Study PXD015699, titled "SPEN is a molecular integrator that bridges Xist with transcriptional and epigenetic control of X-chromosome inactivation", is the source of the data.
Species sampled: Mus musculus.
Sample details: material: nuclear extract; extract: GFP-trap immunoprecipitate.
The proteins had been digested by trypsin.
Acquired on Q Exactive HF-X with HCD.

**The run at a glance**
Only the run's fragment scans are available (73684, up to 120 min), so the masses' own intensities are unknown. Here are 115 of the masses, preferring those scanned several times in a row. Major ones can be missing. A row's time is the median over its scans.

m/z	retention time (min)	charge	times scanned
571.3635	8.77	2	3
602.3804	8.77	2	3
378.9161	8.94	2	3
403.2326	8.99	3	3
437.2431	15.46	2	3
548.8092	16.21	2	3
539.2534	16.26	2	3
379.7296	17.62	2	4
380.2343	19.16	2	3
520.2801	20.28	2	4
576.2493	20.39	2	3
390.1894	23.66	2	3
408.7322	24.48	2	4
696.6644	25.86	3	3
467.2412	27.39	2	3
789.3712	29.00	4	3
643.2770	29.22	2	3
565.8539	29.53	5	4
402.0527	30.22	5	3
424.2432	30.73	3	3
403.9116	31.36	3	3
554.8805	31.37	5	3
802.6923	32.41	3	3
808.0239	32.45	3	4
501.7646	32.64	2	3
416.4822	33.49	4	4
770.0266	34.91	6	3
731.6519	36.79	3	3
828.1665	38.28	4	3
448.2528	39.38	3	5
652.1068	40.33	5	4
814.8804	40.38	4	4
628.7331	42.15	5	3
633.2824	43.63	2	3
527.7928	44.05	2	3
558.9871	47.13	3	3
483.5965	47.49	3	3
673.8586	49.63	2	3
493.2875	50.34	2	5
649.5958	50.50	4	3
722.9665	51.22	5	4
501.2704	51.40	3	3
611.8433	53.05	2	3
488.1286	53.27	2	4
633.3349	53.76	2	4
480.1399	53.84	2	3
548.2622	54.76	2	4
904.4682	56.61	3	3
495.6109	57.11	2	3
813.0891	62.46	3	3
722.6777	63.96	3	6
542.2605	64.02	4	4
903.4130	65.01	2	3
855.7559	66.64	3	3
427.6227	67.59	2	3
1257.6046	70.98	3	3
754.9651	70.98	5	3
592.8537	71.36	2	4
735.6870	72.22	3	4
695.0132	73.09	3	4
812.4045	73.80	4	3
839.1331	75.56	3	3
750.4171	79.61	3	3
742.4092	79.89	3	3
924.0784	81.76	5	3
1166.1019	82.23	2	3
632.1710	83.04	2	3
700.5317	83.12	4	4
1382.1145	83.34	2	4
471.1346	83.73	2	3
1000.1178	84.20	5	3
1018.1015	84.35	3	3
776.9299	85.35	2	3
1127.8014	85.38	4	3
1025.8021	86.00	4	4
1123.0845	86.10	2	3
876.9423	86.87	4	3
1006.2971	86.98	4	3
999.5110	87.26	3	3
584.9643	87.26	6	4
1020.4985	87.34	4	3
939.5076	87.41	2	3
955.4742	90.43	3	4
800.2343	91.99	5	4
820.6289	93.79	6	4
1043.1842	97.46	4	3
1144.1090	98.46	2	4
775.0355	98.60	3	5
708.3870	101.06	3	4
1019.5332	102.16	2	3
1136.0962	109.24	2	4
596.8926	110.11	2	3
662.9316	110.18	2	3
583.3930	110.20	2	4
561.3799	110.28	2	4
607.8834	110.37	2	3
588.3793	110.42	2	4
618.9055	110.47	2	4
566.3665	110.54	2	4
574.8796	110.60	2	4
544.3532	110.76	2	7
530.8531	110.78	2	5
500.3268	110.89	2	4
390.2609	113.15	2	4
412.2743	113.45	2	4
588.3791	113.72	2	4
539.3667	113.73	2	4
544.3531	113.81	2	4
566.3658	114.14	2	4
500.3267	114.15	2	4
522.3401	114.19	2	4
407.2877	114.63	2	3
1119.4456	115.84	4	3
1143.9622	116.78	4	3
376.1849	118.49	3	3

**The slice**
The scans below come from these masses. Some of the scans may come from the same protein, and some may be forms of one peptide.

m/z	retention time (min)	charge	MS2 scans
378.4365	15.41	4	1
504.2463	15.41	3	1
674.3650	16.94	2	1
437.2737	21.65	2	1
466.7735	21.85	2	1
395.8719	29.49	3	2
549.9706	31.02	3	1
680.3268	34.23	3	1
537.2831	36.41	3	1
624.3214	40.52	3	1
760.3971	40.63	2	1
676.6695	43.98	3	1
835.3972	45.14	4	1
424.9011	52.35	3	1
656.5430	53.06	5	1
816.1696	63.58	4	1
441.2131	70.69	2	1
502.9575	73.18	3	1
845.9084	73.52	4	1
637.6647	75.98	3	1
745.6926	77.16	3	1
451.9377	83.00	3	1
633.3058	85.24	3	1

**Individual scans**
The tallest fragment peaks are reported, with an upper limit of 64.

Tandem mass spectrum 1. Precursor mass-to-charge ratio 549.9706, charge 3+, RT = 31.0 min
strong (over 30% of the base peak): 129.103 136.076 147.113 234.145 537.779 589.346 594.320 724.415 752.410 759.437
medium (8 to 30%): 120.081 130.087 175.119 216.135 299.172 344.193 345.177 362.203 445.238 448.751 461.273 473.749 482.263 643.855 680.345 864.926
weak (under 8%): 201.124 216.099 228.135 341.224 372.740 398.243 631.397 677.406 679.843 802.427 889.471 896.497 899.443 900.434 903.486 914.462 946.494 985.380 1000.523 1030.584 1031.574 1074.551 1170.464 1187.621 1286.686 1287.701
Putative peptide: RVLGYYHGQIVQSK 0.99
Source protein: Cytoskeleton-associated protein 2 (Ckap2, Q3V1H1)
Labelled peaks: 537.779 b9++, 129.103 y1-H2O+, 752.410 b6+, 136.076 Y immonium, 594.320 b10++, 759.437 y7+, 724.415 a6+, 589.346 b5+, 234.145 y2+, 147.113 y1+, 130.087 y1-NH3+, 473.749 b8++, 445.238 b7++, 448.751 y8++, 643.855 b11++, 345.177 y3-NH3+, 362.203 y3+, 461.273 y4+, 299.172 int(GQI), 344.193 y3-H2O+, 216.135 y2-H2O+, 889.471 b7+, 896.497 y8+, 398.243 int(GQIV), 228.135 int(VQ), 216.099 int(QS), 946.494 b8+, 1074.551 b9+

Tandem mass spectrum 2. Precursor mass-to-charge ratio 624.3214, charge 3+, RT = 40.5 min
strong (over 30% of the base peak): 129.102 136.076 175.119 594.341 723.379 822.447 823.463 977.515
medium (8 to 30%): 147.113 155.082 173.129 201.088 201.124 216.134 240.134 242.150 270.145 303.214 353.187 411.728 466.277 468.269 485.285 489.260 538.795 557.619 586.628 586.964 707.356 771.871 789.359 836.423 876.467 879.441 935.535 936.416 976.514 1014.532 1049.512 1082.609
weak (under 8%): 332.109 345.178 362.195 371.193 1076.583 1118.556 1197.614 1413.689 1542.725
Putative peptide: ISKESEDFIVEQYKR 0.99
Source protein: DNA replication licensing factor MCM6 (Mcm6, P97311)
Labelled peaks: 822.447 y6+, 723.379 y5+, 175.119 y1+, 594.341 y4+, 136.076 Y immonium, 936.416 b8+, 935.535 y7+, 216.134 int(SK), 789.359 b7+, 466.277 y3+, 879.441 y14++, 201.124 b2+, 173.129 a2+, 771.871 y12++, 707.356 y11++, 586.964 y14+++ isotope, 411.728 y6++, 586.628 y14+++, 353.187 y5-H2O++, 1049.512 b9+, 303.214 y2+, 557.619 y13+++, 1082.609 y8+, 468.269 y7++, 362.195 y5++, 332.109 int(SED), 1413.689 y11+, 1197.614 y9+, 345.178 int(SKE), 1542.725 y12+

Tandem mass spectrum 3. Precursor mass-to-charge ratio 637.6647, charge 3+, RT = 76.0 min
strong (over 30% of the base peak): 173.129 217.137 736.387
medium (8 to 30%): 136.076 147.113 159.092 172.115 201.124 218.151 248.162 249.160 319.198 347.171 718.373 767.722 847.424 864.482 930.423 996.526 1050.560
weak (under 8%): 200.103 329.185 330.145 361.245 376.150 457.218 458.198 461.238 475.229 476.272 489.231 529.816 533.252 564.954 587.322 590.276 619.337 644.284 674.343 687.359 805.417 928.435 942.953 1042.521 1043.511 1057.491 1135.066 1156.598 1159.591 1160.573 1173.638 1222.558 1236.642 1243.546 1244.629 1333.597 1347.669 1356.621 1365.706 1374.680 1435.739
Putative peptide: SLQFAQWWKPYDITK 0.99
Source protein: CWF19-like protein 2 (Cwf19l2, Q8BG79)
Labelled peaks: 173.129 a2+, 736.387 y6+, 147.113 y1+, 201.124 b2+, 136.076 Y immonium, 248.162 y2+, 864.482 y7+, 347.171 int(QFA), 1050.560 y8+, 847.424 y13-NH3++, 159.092 W immonium, 1236.642 y9+, 200.103 int(AQ), 376.150 int(PYD), 361.245 y3+, 674.343 y10-NH3++, 489.231 int(PYDI), 329.185 b3+, 476.272 y4+, 533.252 int(FAQW), 475.229 int(QFAQ), 1347.669 y10-NH3+

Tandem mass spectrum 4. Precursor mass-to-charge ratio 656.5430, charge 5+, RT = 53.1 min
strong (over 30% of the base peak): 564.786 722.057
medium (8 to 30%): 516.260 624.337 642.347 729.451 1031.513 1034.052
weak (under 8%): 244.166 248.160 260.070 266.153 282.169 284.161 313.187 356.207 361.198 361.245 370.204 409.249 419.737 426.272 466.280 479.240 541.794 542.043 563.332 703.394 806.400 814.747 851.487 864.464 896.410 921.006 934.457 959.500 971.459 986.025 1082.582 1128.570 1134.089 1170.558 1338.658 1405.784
Putative peptide: QAILESPVSSCPPELANHPDAQHKPGTILTK 0.90
Source protein: Probable ATP-dependent RNA helicase DDX23 (Ddx23, D3Z0M9)
Labelled peaks: 722.057 y20+++, 729.451 y7+, 624.337 b6-H2O+, 1034.052 y19++, 642.347 b6+, 703.394 y13++, 1082.582 y20++, 864.464 y16++, 313.187 b3+, 921.006 y17++, 284.161 int(SPV), 248.160 y2+, 409.249 b4-NH3+, 1405.784 y13+, 361.245 y3+, 426.272 b4+, 1134.089 y21++

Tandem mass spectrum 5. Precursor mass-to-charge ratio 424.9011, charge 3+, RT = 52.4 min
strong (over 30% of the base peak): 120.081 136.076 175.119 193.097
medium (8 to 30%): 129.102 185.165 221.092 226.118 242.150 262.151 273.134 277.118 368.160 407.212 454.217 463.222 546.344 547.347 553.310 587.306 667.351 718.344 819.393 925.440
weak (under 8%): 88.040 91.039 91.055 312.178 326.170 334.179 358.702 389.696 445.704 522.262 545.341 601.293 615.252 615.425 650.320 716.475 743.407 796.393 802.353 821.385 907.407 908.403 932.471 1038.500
Putative peptide: VLQLTMFQHR 0.99
Source protein: Rearranged L-myc fusion sequence (Rlf, A2A7F4)
Labelled peaks: 120.081 F immonium, 175.119 y1+, 185.165 a2+, 819.393 y6+, 587.306 y4+, 718.344 y5+, 312.178 y2+, 522.262 y8-NH3++, 932.471 y7+
Apparently also in the isolation window: GYFEYIEENKYSR, 4+, precursor 425.20. Ions: 221.092 b2+, 262.151 y2+, 368.160 b3+, 553.310 y4+, 667.351 y5+, 796.393 y6+, 925.440 y7+

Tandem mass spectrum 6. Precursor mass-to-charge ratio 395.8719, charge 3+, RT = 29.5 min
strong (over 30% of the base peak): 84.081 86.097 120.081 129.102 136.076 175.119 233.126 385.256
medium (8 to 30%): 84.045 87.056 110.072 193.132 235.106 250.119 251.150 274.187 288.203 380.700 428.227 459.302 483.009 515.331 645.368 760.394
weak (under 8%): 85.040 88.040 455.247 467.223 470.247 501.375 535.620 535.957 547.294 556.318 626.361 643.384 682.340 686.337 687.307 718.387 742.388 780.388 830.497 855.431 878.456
Putative peptide: LHESYGNPLR 0.99
Source protein: YEATS domain-containing protein 4 (Yeats4, Q9CR11)
Labelled peaks: 175.119 y1+, 136.076 Y immonium, 385.256 y3+, 86.097 L/I immonium, 193.132 y3++, 110.072 H immonium, 251.150 b2+, 87.056 N immonium, 84.045 E-H2O immonium, 288.203 y2+, 467.223 b4+, 687.307 b6+, 556.318 y5+

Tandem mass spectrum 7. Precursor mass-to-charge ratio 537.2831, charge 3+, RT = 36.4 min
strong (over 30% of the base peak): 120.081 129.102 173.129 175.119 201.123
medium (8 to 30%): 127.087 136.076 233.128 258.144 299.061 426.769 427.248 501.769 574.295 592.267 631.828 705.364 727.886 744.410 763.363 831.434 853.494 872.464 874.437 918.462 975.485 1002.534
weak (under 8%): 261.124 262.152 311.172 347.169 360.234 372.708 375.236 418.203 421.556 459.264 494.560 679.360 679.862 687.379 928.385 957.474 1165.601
Putative peptide: TVFPYKQENQISR 0.99
Source protein: Cytoskeleton-associated protein 2 (Ckap2, Q3V1H1)
Labelled peaks: 173.129 a2+, 120.081 F immonium, 201.123 b2+, 175.119 y1+, 136.076 Y immonium, 631.828 y10++, 874.437 y7+, 705.364 y11++, 574.295 y9-H2O++, 501.769 y8++, 233.128 int(PY-CO), 1002.534 y8+, 262.152 y2+, 261.124 int(PY), 1165.601 y9+, 421.556 y10+++, 375.236 y3+

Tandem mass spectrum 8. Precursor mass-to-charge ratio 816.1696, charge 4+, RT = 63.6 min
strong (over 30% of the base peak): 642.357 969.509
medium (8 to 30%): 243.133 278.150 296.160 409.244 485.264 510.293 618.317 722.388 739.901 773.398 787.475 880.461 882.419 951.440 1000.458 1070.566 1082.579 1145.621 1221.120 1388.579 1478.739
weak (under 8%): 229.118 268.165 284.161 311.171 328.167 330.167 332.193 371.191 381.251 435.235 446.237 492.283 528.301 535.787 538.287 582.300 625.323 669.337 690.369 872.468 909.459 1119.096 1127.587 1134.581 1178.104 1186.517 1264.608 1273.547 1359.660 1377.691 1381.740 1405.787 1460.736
Against scan 4, the neutral mass is about 17.03 Da lighter. The peaks in common include scan 4's y13+ and y20++. Moved by the same mass: that scan's b3+ to 296.160, b4+ to 409.244, b6+ to 625.323.
Putative peptide: [Gln->pyro-Glu]-QAILESPVSSCPPELANHPDAQHKPGTILTK 0.60; or other 0.40
Source protein: Probable ATP-dependent RNA helicase DDX23 (Ddx23, D3Z0M9), if the peptide is right
Labelled peaks: 1082.579 y20++, 409.244 b4+, 1221.120 y23++, 510.293 a5+, 296.160 b3+, 278.150 b3-H2O+, 381.251 a4+, 625.323 b6+, 268.165 a3+, 1405.787 y13+, 538.287 b5+
Apparently also in the isolation window: KESSYSSLSPPTLTPVMPVNAGGK, 3+, precursor 816.42. Ions: 332.193 y4+, 446.237 y5+, 642.357 y7+, 773.398 y8+, 872.468 y9+, 882.419 b8+, 1070.566 y11+, 1264.608 b12+, 1377.691 b13+, 1478.739 b14+

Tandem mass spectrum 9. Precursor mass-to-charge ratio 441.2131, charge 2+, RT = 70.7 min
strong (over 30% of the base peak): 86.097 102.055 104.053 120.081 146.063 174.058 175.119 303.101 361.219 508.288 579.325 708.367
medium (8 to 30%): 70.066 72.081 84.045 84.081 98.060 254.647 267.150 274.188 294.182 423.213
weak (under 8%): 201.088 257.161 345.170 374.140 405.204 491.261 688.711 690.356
Putative peptide: [Acetyl]-MEAFSVR 0.99
Source protein: CWF19-like protein 2 (Cwf19l2, Q8BG79)
Labelled peaks: 146.063 a1+, 174.058 b1+, 508.288 y4+, 120.081 F immonium, 102.055 E immonium, 579.325 y5+, 104.053 M immonium, 361.219 y3+, 708.367 y6+, 303.101 b2+, 175.119 y1+, 84.045 E-H2O immonium, 72.081 V immonium, 274.188 y2+, 254.647 y4++, 690.356 y6-H2O+, 257.161 y2-NH3+, 201.088 int(EA), 374.140 b3+, 491.261 y4-NH3+

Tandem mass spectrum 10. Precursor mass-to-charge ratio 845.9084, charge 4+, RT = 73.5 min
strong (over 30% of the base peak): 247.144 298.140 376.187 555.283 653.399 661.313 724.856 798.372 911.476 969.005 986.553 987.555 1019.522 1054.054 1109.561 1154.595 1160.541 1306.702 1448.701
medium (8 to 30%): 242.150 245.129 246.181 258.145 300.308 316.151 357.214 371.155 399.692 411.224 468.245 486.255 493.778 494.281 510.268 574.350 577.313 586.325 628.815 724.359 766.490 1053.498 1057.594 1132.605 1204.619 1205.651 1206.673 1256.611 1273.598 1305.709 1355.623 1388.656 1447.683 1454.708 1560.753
Putative peptide: VFEMSQDKNLYHNLCTSLFPTIHGNDEVK at M+1 0.90
Source protein: DNA replication licensing factor MCM6 (Mcm6, P97311)
Labelled peaks: 1109.561 y10+, 798.372 y7+, 555.283 y10++, 661.313 y6+, 247.144 b2+, 376.187 b3+, 1053.498 b18-H2O++, 1388.656 b24++, 246.181 y2+, 1256.611 y11+, 486.255 y13+++, 399.692 y7++, 628.815 y11++, 1355.623 b11+, 357.214 y3-H2O+

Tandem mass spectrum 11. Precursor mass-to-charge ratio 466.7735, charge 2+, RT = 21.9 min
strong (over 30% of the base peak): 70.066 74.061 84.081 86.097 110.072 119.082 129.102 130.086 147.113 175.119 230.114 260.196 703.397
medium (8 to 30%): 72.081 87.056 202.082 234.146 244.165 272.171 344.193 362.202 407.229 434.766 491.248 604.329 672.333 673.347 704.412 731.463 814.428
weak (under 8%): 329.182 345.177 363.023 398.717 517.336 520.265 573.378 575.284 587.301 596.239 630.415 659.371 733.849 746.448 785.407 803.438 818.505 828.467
Putative peptide: NSTLKELK 0.99
Source protein: Cytoskeleton-associated protein 2 (Ckap2, Q3V1H1)
Labelled peaks: 129.102 y1-H2O+, 84.081 K-NH3 immonium, 86.097 L/I immonium, 147.113 y1+, 74.061 T immonium, 130.086 y1-NH3+, 260.196 y2+, 87.056 a1+, 202.082 b2+, 673.347 b6+, 731.463 y6+, 630.415 y5+, 517.336 y4+, 818.505 y7+
Apparently also in the isolation window: TQVLEQSK, 2+, precursor 466.76. Ions: 230.114 b2+, 234.146 y2+, 329.182 b3+, 362.202 y3+, 491.248 y4+, 604.329 y5+, 703.397 y6+

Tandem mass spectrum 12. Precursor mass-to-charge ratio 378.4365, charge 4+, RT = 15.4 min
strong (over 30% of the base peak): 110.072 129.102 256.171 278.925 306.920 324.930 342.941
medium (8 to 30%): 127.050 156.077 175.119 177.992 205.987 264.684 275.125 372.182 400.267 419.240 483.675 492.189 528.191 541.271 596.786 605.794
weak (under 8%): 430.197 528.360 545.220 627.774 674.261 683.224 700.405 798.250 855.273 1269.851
Putative peptide: KGDEDEHGDKRPK 0.99
Source protein: Probable ATP-dependent RNA helicase DDX23 (Ddx23, D3Z0M9)
Labelled peaks: 110.072 H immonium, 129.102 y1-H2O+, 256.171 y4-NH3++, 264.684 y4++, 400.267 y3+, 419.240 y7++, 483.675 b9-NH3++, 596.786 y10-H2O++, 605.794 y10++, 541.271 y9++, 528.191 b5-NH3+, 492.189 b9++, 545.220 b5+, 528.360 y4+, 430.197 b4+, 700.405 y6+, 674.261 b6+

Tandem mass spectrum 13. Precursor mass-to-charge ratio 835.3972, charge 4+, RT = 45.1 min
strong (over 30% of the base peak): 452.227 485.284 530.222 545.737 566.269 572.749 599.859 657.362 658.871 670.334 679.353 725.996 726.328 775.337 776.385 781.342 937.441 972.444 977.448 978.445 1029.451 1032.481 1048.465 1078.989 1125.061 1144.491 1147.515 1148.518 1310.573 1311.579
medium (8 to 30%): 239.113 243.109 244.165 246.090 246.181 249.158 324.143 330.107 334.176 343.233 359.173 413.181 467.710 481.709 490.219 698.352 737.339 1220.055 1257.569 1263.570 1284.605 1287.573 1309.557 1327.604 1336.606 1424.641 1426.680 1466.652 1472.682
Putative peptide: REEDGHTHQWTVYVKPYRNEDMSAYVK 0.90
Source protein: YEATS domain-containing protein 4 (Yeats4, Q9CR11)
Labelled peaks: 545.737 b9++, 1125.061 y18++, 530.222 b4+, 977.448 b24+++, 698.352 y6+, 246.181 y2+, 481.709 b8++, 413.181 b7++, 1472.682 y12+

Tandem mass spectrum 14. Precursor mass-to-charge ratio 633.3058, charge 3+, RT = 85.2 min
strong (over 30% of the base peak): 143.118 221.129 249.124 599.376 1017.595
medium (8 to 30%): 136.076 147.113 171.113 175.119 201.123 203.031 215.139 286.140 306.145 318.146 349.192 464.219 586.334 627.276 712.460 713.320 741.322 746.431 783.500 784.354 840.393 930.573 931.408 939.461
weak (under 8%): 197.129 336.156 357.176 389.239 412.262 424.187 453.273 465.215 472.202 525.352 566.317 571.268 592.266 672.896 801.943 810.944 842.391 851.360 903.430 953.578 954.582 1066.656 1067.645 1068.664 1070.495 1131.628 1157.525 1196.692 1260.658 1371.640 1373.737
Putative peptide: GIDIQDVSMVVNYDMAK 0.99
Source protein: Probable ATP-dependent RNA helicase DDX23 (Ddx23, D3Z0M9)
Labelled peaks: 143.118 a2+, 840.393 y7+, 741.322 y6+, 201.123 y2-NH3+, 147.113 y1+, 136.076 Y immonium, 171.113 b2+, 286.140 b3+, 464.219 y4+, 627.276 y5+, 318.146 int(VSM), 939.461 y8+, 349.192 y3+, 472.202 int(DIQD), 1157.525 y10+, 357.176 int(DIQ), 1070.495 y9+, 1371.640 y12+
Apparently also in the isolation window: TFSFAIPLIEK, 2+, precursor 633.36. Ions: 249.124 b2+, 336.156 b3+, 389.239 y3+, 599.376 y5+, 712.460 y6+, 783.500 y7+, 930.573 y8+, 1017.595 y9+

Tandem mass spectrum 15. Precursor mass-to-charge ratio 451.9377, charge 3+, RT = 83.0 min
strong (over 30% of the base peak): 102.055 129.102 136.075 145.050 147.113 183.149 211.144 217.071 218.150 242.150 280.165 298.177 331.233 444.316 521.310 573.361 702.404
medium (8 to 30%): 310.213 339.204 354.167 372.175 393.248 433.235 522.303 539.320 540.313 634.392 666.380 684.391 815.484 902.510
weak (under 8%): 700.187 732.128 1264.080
Putative peptide: IQPLSLEELLAK 0.99
Source protein: Probable ATP-dependent RNA helicase DDX23 (Ddx23, D3Z0M9)
Labelled peaks: 242.150 b2+, 218.150 y2+, 102.055 E immonium, 702.404 y6+, 147.113 y1+, 280.165 int(PLS-H2O), 298.177 int(PLS), 331.233 y3+, 573.361 y5+, 183.149 int(PL-CO), 129.102 y1-H2O+, 211.144 int(PL), 444.316 y4+, 521.310 b5-H2O+, 539.320 b5+, 372.175 int(LEE), 684.391 y6-H2O+, 354.167 int(LEE-H2O), 815.484 y7+, 339.204 b3+, 634.392 b6-H2O+

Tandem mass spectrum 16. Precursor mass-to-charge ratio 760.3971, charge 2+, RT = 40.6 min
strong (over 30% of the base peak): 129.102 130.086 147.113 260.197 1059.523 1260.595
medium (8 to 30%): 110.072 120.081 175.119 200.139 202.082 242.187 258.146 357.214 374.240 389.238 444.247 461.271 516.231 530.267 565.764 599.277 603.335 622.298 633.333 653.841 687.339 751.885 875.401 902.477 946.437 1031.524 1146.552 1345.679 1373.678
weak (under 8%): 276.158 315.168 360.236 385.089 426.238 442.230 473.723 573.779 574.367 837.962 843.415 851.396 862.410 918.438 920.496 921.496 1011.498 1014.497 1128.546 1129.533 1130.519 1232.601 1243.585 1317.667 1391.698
Putative peptide: GQEQREFALSNLK 0.99
Source protein: Probable ATP-dependent RNA helicase DDX23 (Ddx23, D3Z0M9)
Labelled peaks: 129.102 y1-H2O+, 147.113 y1+, 260.197 y2+, 130.086 y1-NH3+, 1260.595 b11+, 1059.523 b9+, 946.437 b8+, 461.271 y4+, 751.885 parent-NH3++, 120.081 F immonium, 1146.552 b10+, 1373.678 b12+, 1031.524 a9+, 374.240 y3+, 603.335 y10++, 687.339 b12++, 875.401 b7+, 1345.679 a12+, 202.082 int(SN), 357.214 y3-NH3+, 530.267 b9++, 242.187 y2-H2O+, 444.247 y4-NH3+, 918.438 a8+, 921.496 y8+, 1128.546 b10-H2O+, 573.779 b10++, 315.168 int(LSN), 473.723 b8++, 1129.533 b10-NH3+, 1232.601 a11+, 1317.667 y11-NH3+

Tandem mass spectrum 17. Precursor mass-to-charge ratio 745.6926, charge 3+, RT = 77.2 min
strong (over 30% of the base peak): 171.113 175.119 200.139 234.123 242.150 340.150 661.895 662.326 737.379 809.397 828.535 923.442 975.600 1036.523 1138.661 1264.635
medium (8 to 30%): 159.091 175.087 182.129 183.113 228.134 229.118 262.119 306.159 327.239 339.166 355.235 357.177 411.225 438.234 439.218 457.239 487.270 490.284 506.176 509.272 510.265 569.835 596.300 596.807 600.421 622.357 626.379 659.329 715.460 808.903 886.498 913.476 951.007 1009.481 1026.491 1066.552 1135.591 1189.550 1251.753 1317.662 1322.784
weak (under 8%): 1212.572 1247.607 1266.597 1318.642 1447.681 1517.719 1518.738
Putative peptide: NFEDIVAEKYGSMEIFQSK 0.99
Source protein: CWF19-like protein 2 (Cwf19l2, Q8BG79)
Labelled peaks: 234.123 a2+, 1189.550 y10+, 1026.491 y9+, 262.119 b2+, 509.272 y4+, 808.903 y14++, 659.329 y11++, 622.357 y5+, 1317.662 y11+, 1517.719 y13+, 1266.597 b11+

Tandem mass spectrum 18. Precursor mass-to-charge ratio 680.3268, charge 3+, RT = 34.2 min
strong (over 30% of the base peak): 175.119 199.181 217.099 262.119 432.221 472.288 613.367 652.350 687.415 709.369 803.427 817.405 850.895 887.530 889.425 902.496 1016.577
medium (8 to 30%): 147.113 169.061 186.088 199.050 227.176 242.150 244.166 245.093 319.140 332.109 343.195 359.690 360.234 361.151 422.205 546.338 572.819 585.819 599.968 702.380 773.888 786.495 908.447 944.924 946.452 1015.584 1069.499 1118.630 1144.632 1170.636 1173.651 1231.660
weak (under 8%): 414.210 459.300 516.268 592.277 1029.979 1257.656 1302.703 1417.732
Putative peptide: FNGSSEDASQETVSKPSLR 0.99
Source protein: DNA replication licensing factor MCM6 (Mcm6, P97311)
Labelled peaks: 472.288 y4+, 687.415 y6+, 889.425 y17++, 817.405 y15++, 262.119 b2+, 1016.577 y9+, 887.530 y8+, 175.119 y1+, 709.369 y13++, 245.093 b2-NH3+, 1231.660 y11+, 773.888 y14++, 319.140 b3+, 1144.632 y10+, 946.452 y18++, 332.109 int(SED), 572.819 y10++, 1302.703 y12+, 1417.732 y13+

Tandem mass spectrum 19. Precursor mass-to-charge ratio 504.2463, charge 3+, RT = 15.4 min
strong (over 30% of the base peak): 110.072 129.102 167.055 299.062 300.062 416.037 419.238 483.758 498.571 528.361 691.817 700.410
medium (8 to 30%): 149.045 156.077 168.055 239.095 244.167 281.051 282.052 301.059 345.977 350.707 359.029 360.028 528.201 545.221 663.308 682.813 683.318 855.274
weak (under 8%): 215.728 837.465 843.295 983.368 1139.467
The same neutral mass as scan 12, at another charge and at about the same time. Recurring here: that scan's b5+, y4+, y6+ and y7++.
Putative peptide: KGDEDEHGDKRPK 0.99
Source protein: Probable ATP-dependent RNA helicase DDX23 (Ddx23, D3Z0M9)
Labelled peaks: 691.817 y12++, 498.571 parent-NH3+++, 129.102 y1-H2O+, 110.072 H immonium, 528.361 y4+, 700.410 y6+, 419.238 y7++, 483.758 y8++, 545.221 b5+, 683.318 b12++ isotope, 682.813 b12++, 663.308 y11++, 244.167 y2+, 350.707 y6++, 837.465 y7+, 983.368 b9+

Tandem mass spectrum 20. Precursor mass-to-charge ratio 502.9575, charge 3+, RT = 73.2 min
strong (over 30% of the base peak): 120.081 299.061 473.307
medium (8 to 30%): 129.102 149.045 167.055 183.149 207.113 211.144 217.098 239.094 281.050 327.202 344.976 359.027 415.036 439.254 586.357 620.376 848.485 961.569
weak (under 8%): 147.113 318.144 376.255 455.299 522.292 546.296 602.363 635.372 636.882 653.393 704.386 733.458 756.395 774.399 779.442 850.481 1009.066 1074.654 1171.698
Putative peptide: FSTPILDLFPTKK 0.99
Source protein: Rearranged L-myc fusion sequence (Rlf, A2A7F4)
Labelled peaks: 120.081 F immonium, 473.307 y4+, 183.149 int(PI-CO), 129.102 y1-H2O+, 211.144 int(PI), 961.569 y8+, 207.113 a2+, 586.357 y10++, 439.254 int(PILD), 848.485 y7+, 620.376 y5+, 327.202 int(PTK), 217.098 b2-H2O+, 147.113 y1+, 318.144 b3-H2O+, 733.458 y6+, 455.299 y4-H2O+, 376.255 y3+, 1074.654 y9+, 546.296 b5+, 1171.698 y10+, 636.882 y11++, 602.363 y5-H2O+, 756.395 b7-H2O+, 774.399 b7+

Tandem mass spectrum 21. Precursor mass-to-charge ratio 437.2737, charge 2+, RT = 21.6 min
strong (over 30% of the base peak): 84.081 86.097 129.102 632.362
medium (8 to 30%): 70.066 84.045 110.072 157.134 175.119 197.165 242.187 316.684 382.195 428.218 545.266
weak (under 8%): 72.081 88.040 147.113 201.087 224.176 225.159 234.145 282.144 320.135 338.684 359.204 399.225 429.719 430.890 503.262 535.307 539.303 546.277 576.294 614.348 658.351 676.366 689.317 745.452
Putative peptide: KLPTTVSK 0.99
Source protein: Cytoskeleton-associated protein 2 (Ckap2, Q3V1H1)
Labelled peaks: 129.102 y1-H2O+, 632.362 y6+, 84.081 K-NH3 immonium, 86.097 L/I immonium, 70.066 P immonium, 316.684 y6++, 242.187 b2+, 147.113 y1+, 234.145 y2+, 224.176 b2-H2O+, 399.225 int(PTTV), 745.452 y7+, 72.081 V immonium, 225.159 b2-NH3+, 535.307 y5+, 614.348 y6-H2O+

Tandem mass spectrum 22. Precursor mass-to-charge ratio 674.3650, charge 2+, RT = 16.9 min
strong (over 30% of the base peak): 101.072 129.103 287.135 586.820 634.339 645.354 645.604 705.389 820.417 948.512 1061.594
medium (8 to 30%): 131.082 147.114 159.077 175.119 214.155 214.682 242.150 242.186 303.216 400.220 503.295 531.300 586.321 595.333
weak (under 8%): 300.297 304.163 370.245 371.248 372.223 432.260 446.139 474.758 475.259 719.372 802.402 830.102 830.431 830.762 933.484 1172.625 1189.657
Putative peptide: SAQLKDTTAERK 0.99
Source protein: Cytoskeleton-associated protein 2 (Ckap2, Q3V1H1)
Labelled peaks: 287.135 b3+, 820.417 y7+, 101.072 Q immonium, 948.512 y8+, 129.103 y1-H2O+, 705.389 y6+, 1061.594 y9+, 586.820 y10-NH3++, 159.077 b2+, 147.114 y1+, 400.220 b4+, 595.333 y10++, 242.186 int(LK), 531.300 y9++, 303.216 y2+, 131.082 a2+, 214.155 int(QL-CO), 242.150 int(QL), 503.295 y4+, 475.259 y8++ isotope, 474.758 y8++, 372.223 a4+, 1172.625 y10-NH3+, 802.402 y7-H2O+, 370.245 int(QLK), 1189.657 y10+, 432.260 y3+

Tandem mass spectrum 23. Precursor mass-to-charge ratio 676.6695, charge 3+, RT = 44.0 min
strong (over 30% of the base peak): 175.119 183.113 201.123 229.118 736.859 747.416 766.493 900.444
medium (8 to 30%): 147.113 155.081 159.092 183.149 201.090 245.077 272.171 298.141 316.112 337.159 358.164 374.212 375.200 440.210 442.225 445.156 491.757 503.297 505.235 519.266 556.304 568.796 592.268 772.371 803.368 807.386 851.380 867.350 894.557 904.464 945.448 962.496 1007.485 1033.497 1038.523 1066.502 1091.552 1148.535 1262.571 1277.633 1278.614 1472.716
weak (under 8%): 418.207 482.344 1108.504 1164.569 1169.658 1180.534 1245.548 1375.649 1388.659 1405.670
Putative peptide: EVSVAHQWENTPFKAER 0.99
Source protein: CASP8-associated protein 2 (Casp8ap2, Q9WUF3)
Labelled peaks: 201.123 a2+, 747.416 y6+, 175.119 y1+, 229.118 b2+, 900.444 y15++, 807.386 y13++, 374.212 y6++, 159.092 W immonium, 298.141 b3-H2O+, 962.496 y8+, 375.200 y3+, 503.297 y4+, 1277.633 y10+, 1091.552 y9+, 1066.502 b9+, 1405.670 y11+, 1180.534 b10+, 1388.659 y11-NH3+
Apparently also in the isolation window: IDEAEPLNDEELEEKEK, 3+, precursor 677.32. Ions: 147.113 y1+, 358.164 b3+, 904.464 y7+, 1148.535 y9+, 1262.571 y10+, 1472.716 y12+

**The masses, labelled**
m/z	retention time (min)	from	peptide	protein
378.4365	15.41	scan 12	KGDEDEHGDKRPK	Ddx23
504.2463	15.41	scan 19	KGDEDEHGDKRPK	Ddx23
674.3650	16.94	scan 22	SAQLKDTTAERK	Ckap2
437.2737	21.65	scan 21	KLPTTVSK	Ckap2
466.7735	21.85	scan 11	NSTLKELK	Ckap2
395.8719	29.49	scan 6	LHESYGNPLR	Yeats4
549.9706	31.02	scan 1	RVLGYYHGQIVQSK	Ckap2
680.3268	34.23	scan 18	FNGSSEDASQETVSKPSLR	Mcm6
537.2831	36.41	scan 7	TVFPYKQENQISR	Ckap2
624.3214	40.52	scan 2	ISKESEDFIVEQYKR	Mcm6
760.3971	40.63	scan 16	GQEQREFALSNLK	Ddx23
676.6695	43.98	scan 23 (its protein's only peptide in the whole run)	EVSVAHQWENTPFKAER	Casp8ap2 (rests on one peptide)
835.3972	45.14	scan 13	REEDGHTHQWTVYVKPYRNEDMSAYVK	Yeats4
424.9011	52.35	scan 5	VLQLTMFQHR	Rlf
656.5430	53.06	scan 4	QAILESPVSSCPPELANHPDAQHKPGTILTK	Ddx23
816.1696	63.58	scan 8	[Gln->pyro-Glu]-QAILESPVSSCPPELANHPDAQHKPGTILTK (uncertain)	Ddx23, if the peptide is right
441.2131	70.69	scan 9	[Acetyl]-MEAFSVR	Cwf19l2
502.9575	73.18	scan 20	FSTPILDLFPTKK	Rlf
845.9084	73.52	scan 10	VFEMSQDKNLYHNLCTSLFPTIHGNDEVK at M+1	Mcm6
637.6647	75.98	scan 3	SLQFAQWWKPYDITK	Cwf19l2
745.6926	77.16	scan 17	NFEDIVAEKYGSMEIFQSK	Cwf19l2
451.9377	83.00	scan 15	IQPLSLEELLAK	Ddx23
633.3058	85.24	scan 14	GIDIQDVSMVVNYDMAK	Ddx23

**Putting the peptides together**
- Scans 1, 7, 11, 21 and 22: 5 peptides of Cytoskeleton-associated protein 2 (Ckap2, Q3V1H1). These scans cover residues 52-64, 170-183, 203-210, 346-357 and 593-600 of its 664 residues.
- Scans 2, 10 and 18: 3 peptides of DNA replication licensing factor MCM6 (Mcm6, P97311). These scans cover residues 337-365, 586-600 and 696-714 of its 821 residues.
- Scans 3, 9 and 17: 3 peptides of CWF19-like protein 2 (Cwf19l2, Q8BG79). These scans cover residues 1-7, 246-264 and 869-883 of its 887 residues.
- Scans 4, 12, 14, 15, 16 and 19: 5 peptides of Probable ATP-dependent RNA helicase DDX23 (Ddx23, D3Z0M9). These scans cover residues 125-149, 698-710, 726-742 and 780-810 of its 819 residues. Scan 8 may belong here too.
- Scans 5 and 20: 2 peptides of Rearranged L-myc fusion sequence (Rlf, A2A7F4). These scans cover residues 1154-1163 and 1897-1909 of its 1918 residues.
- Scans 6 and 13: 2 peptides of YEATS domain-containing protein 4 (Yeats4, Q9CR11). These scans cover residues 38-64 and 70-79 of its 227 residues.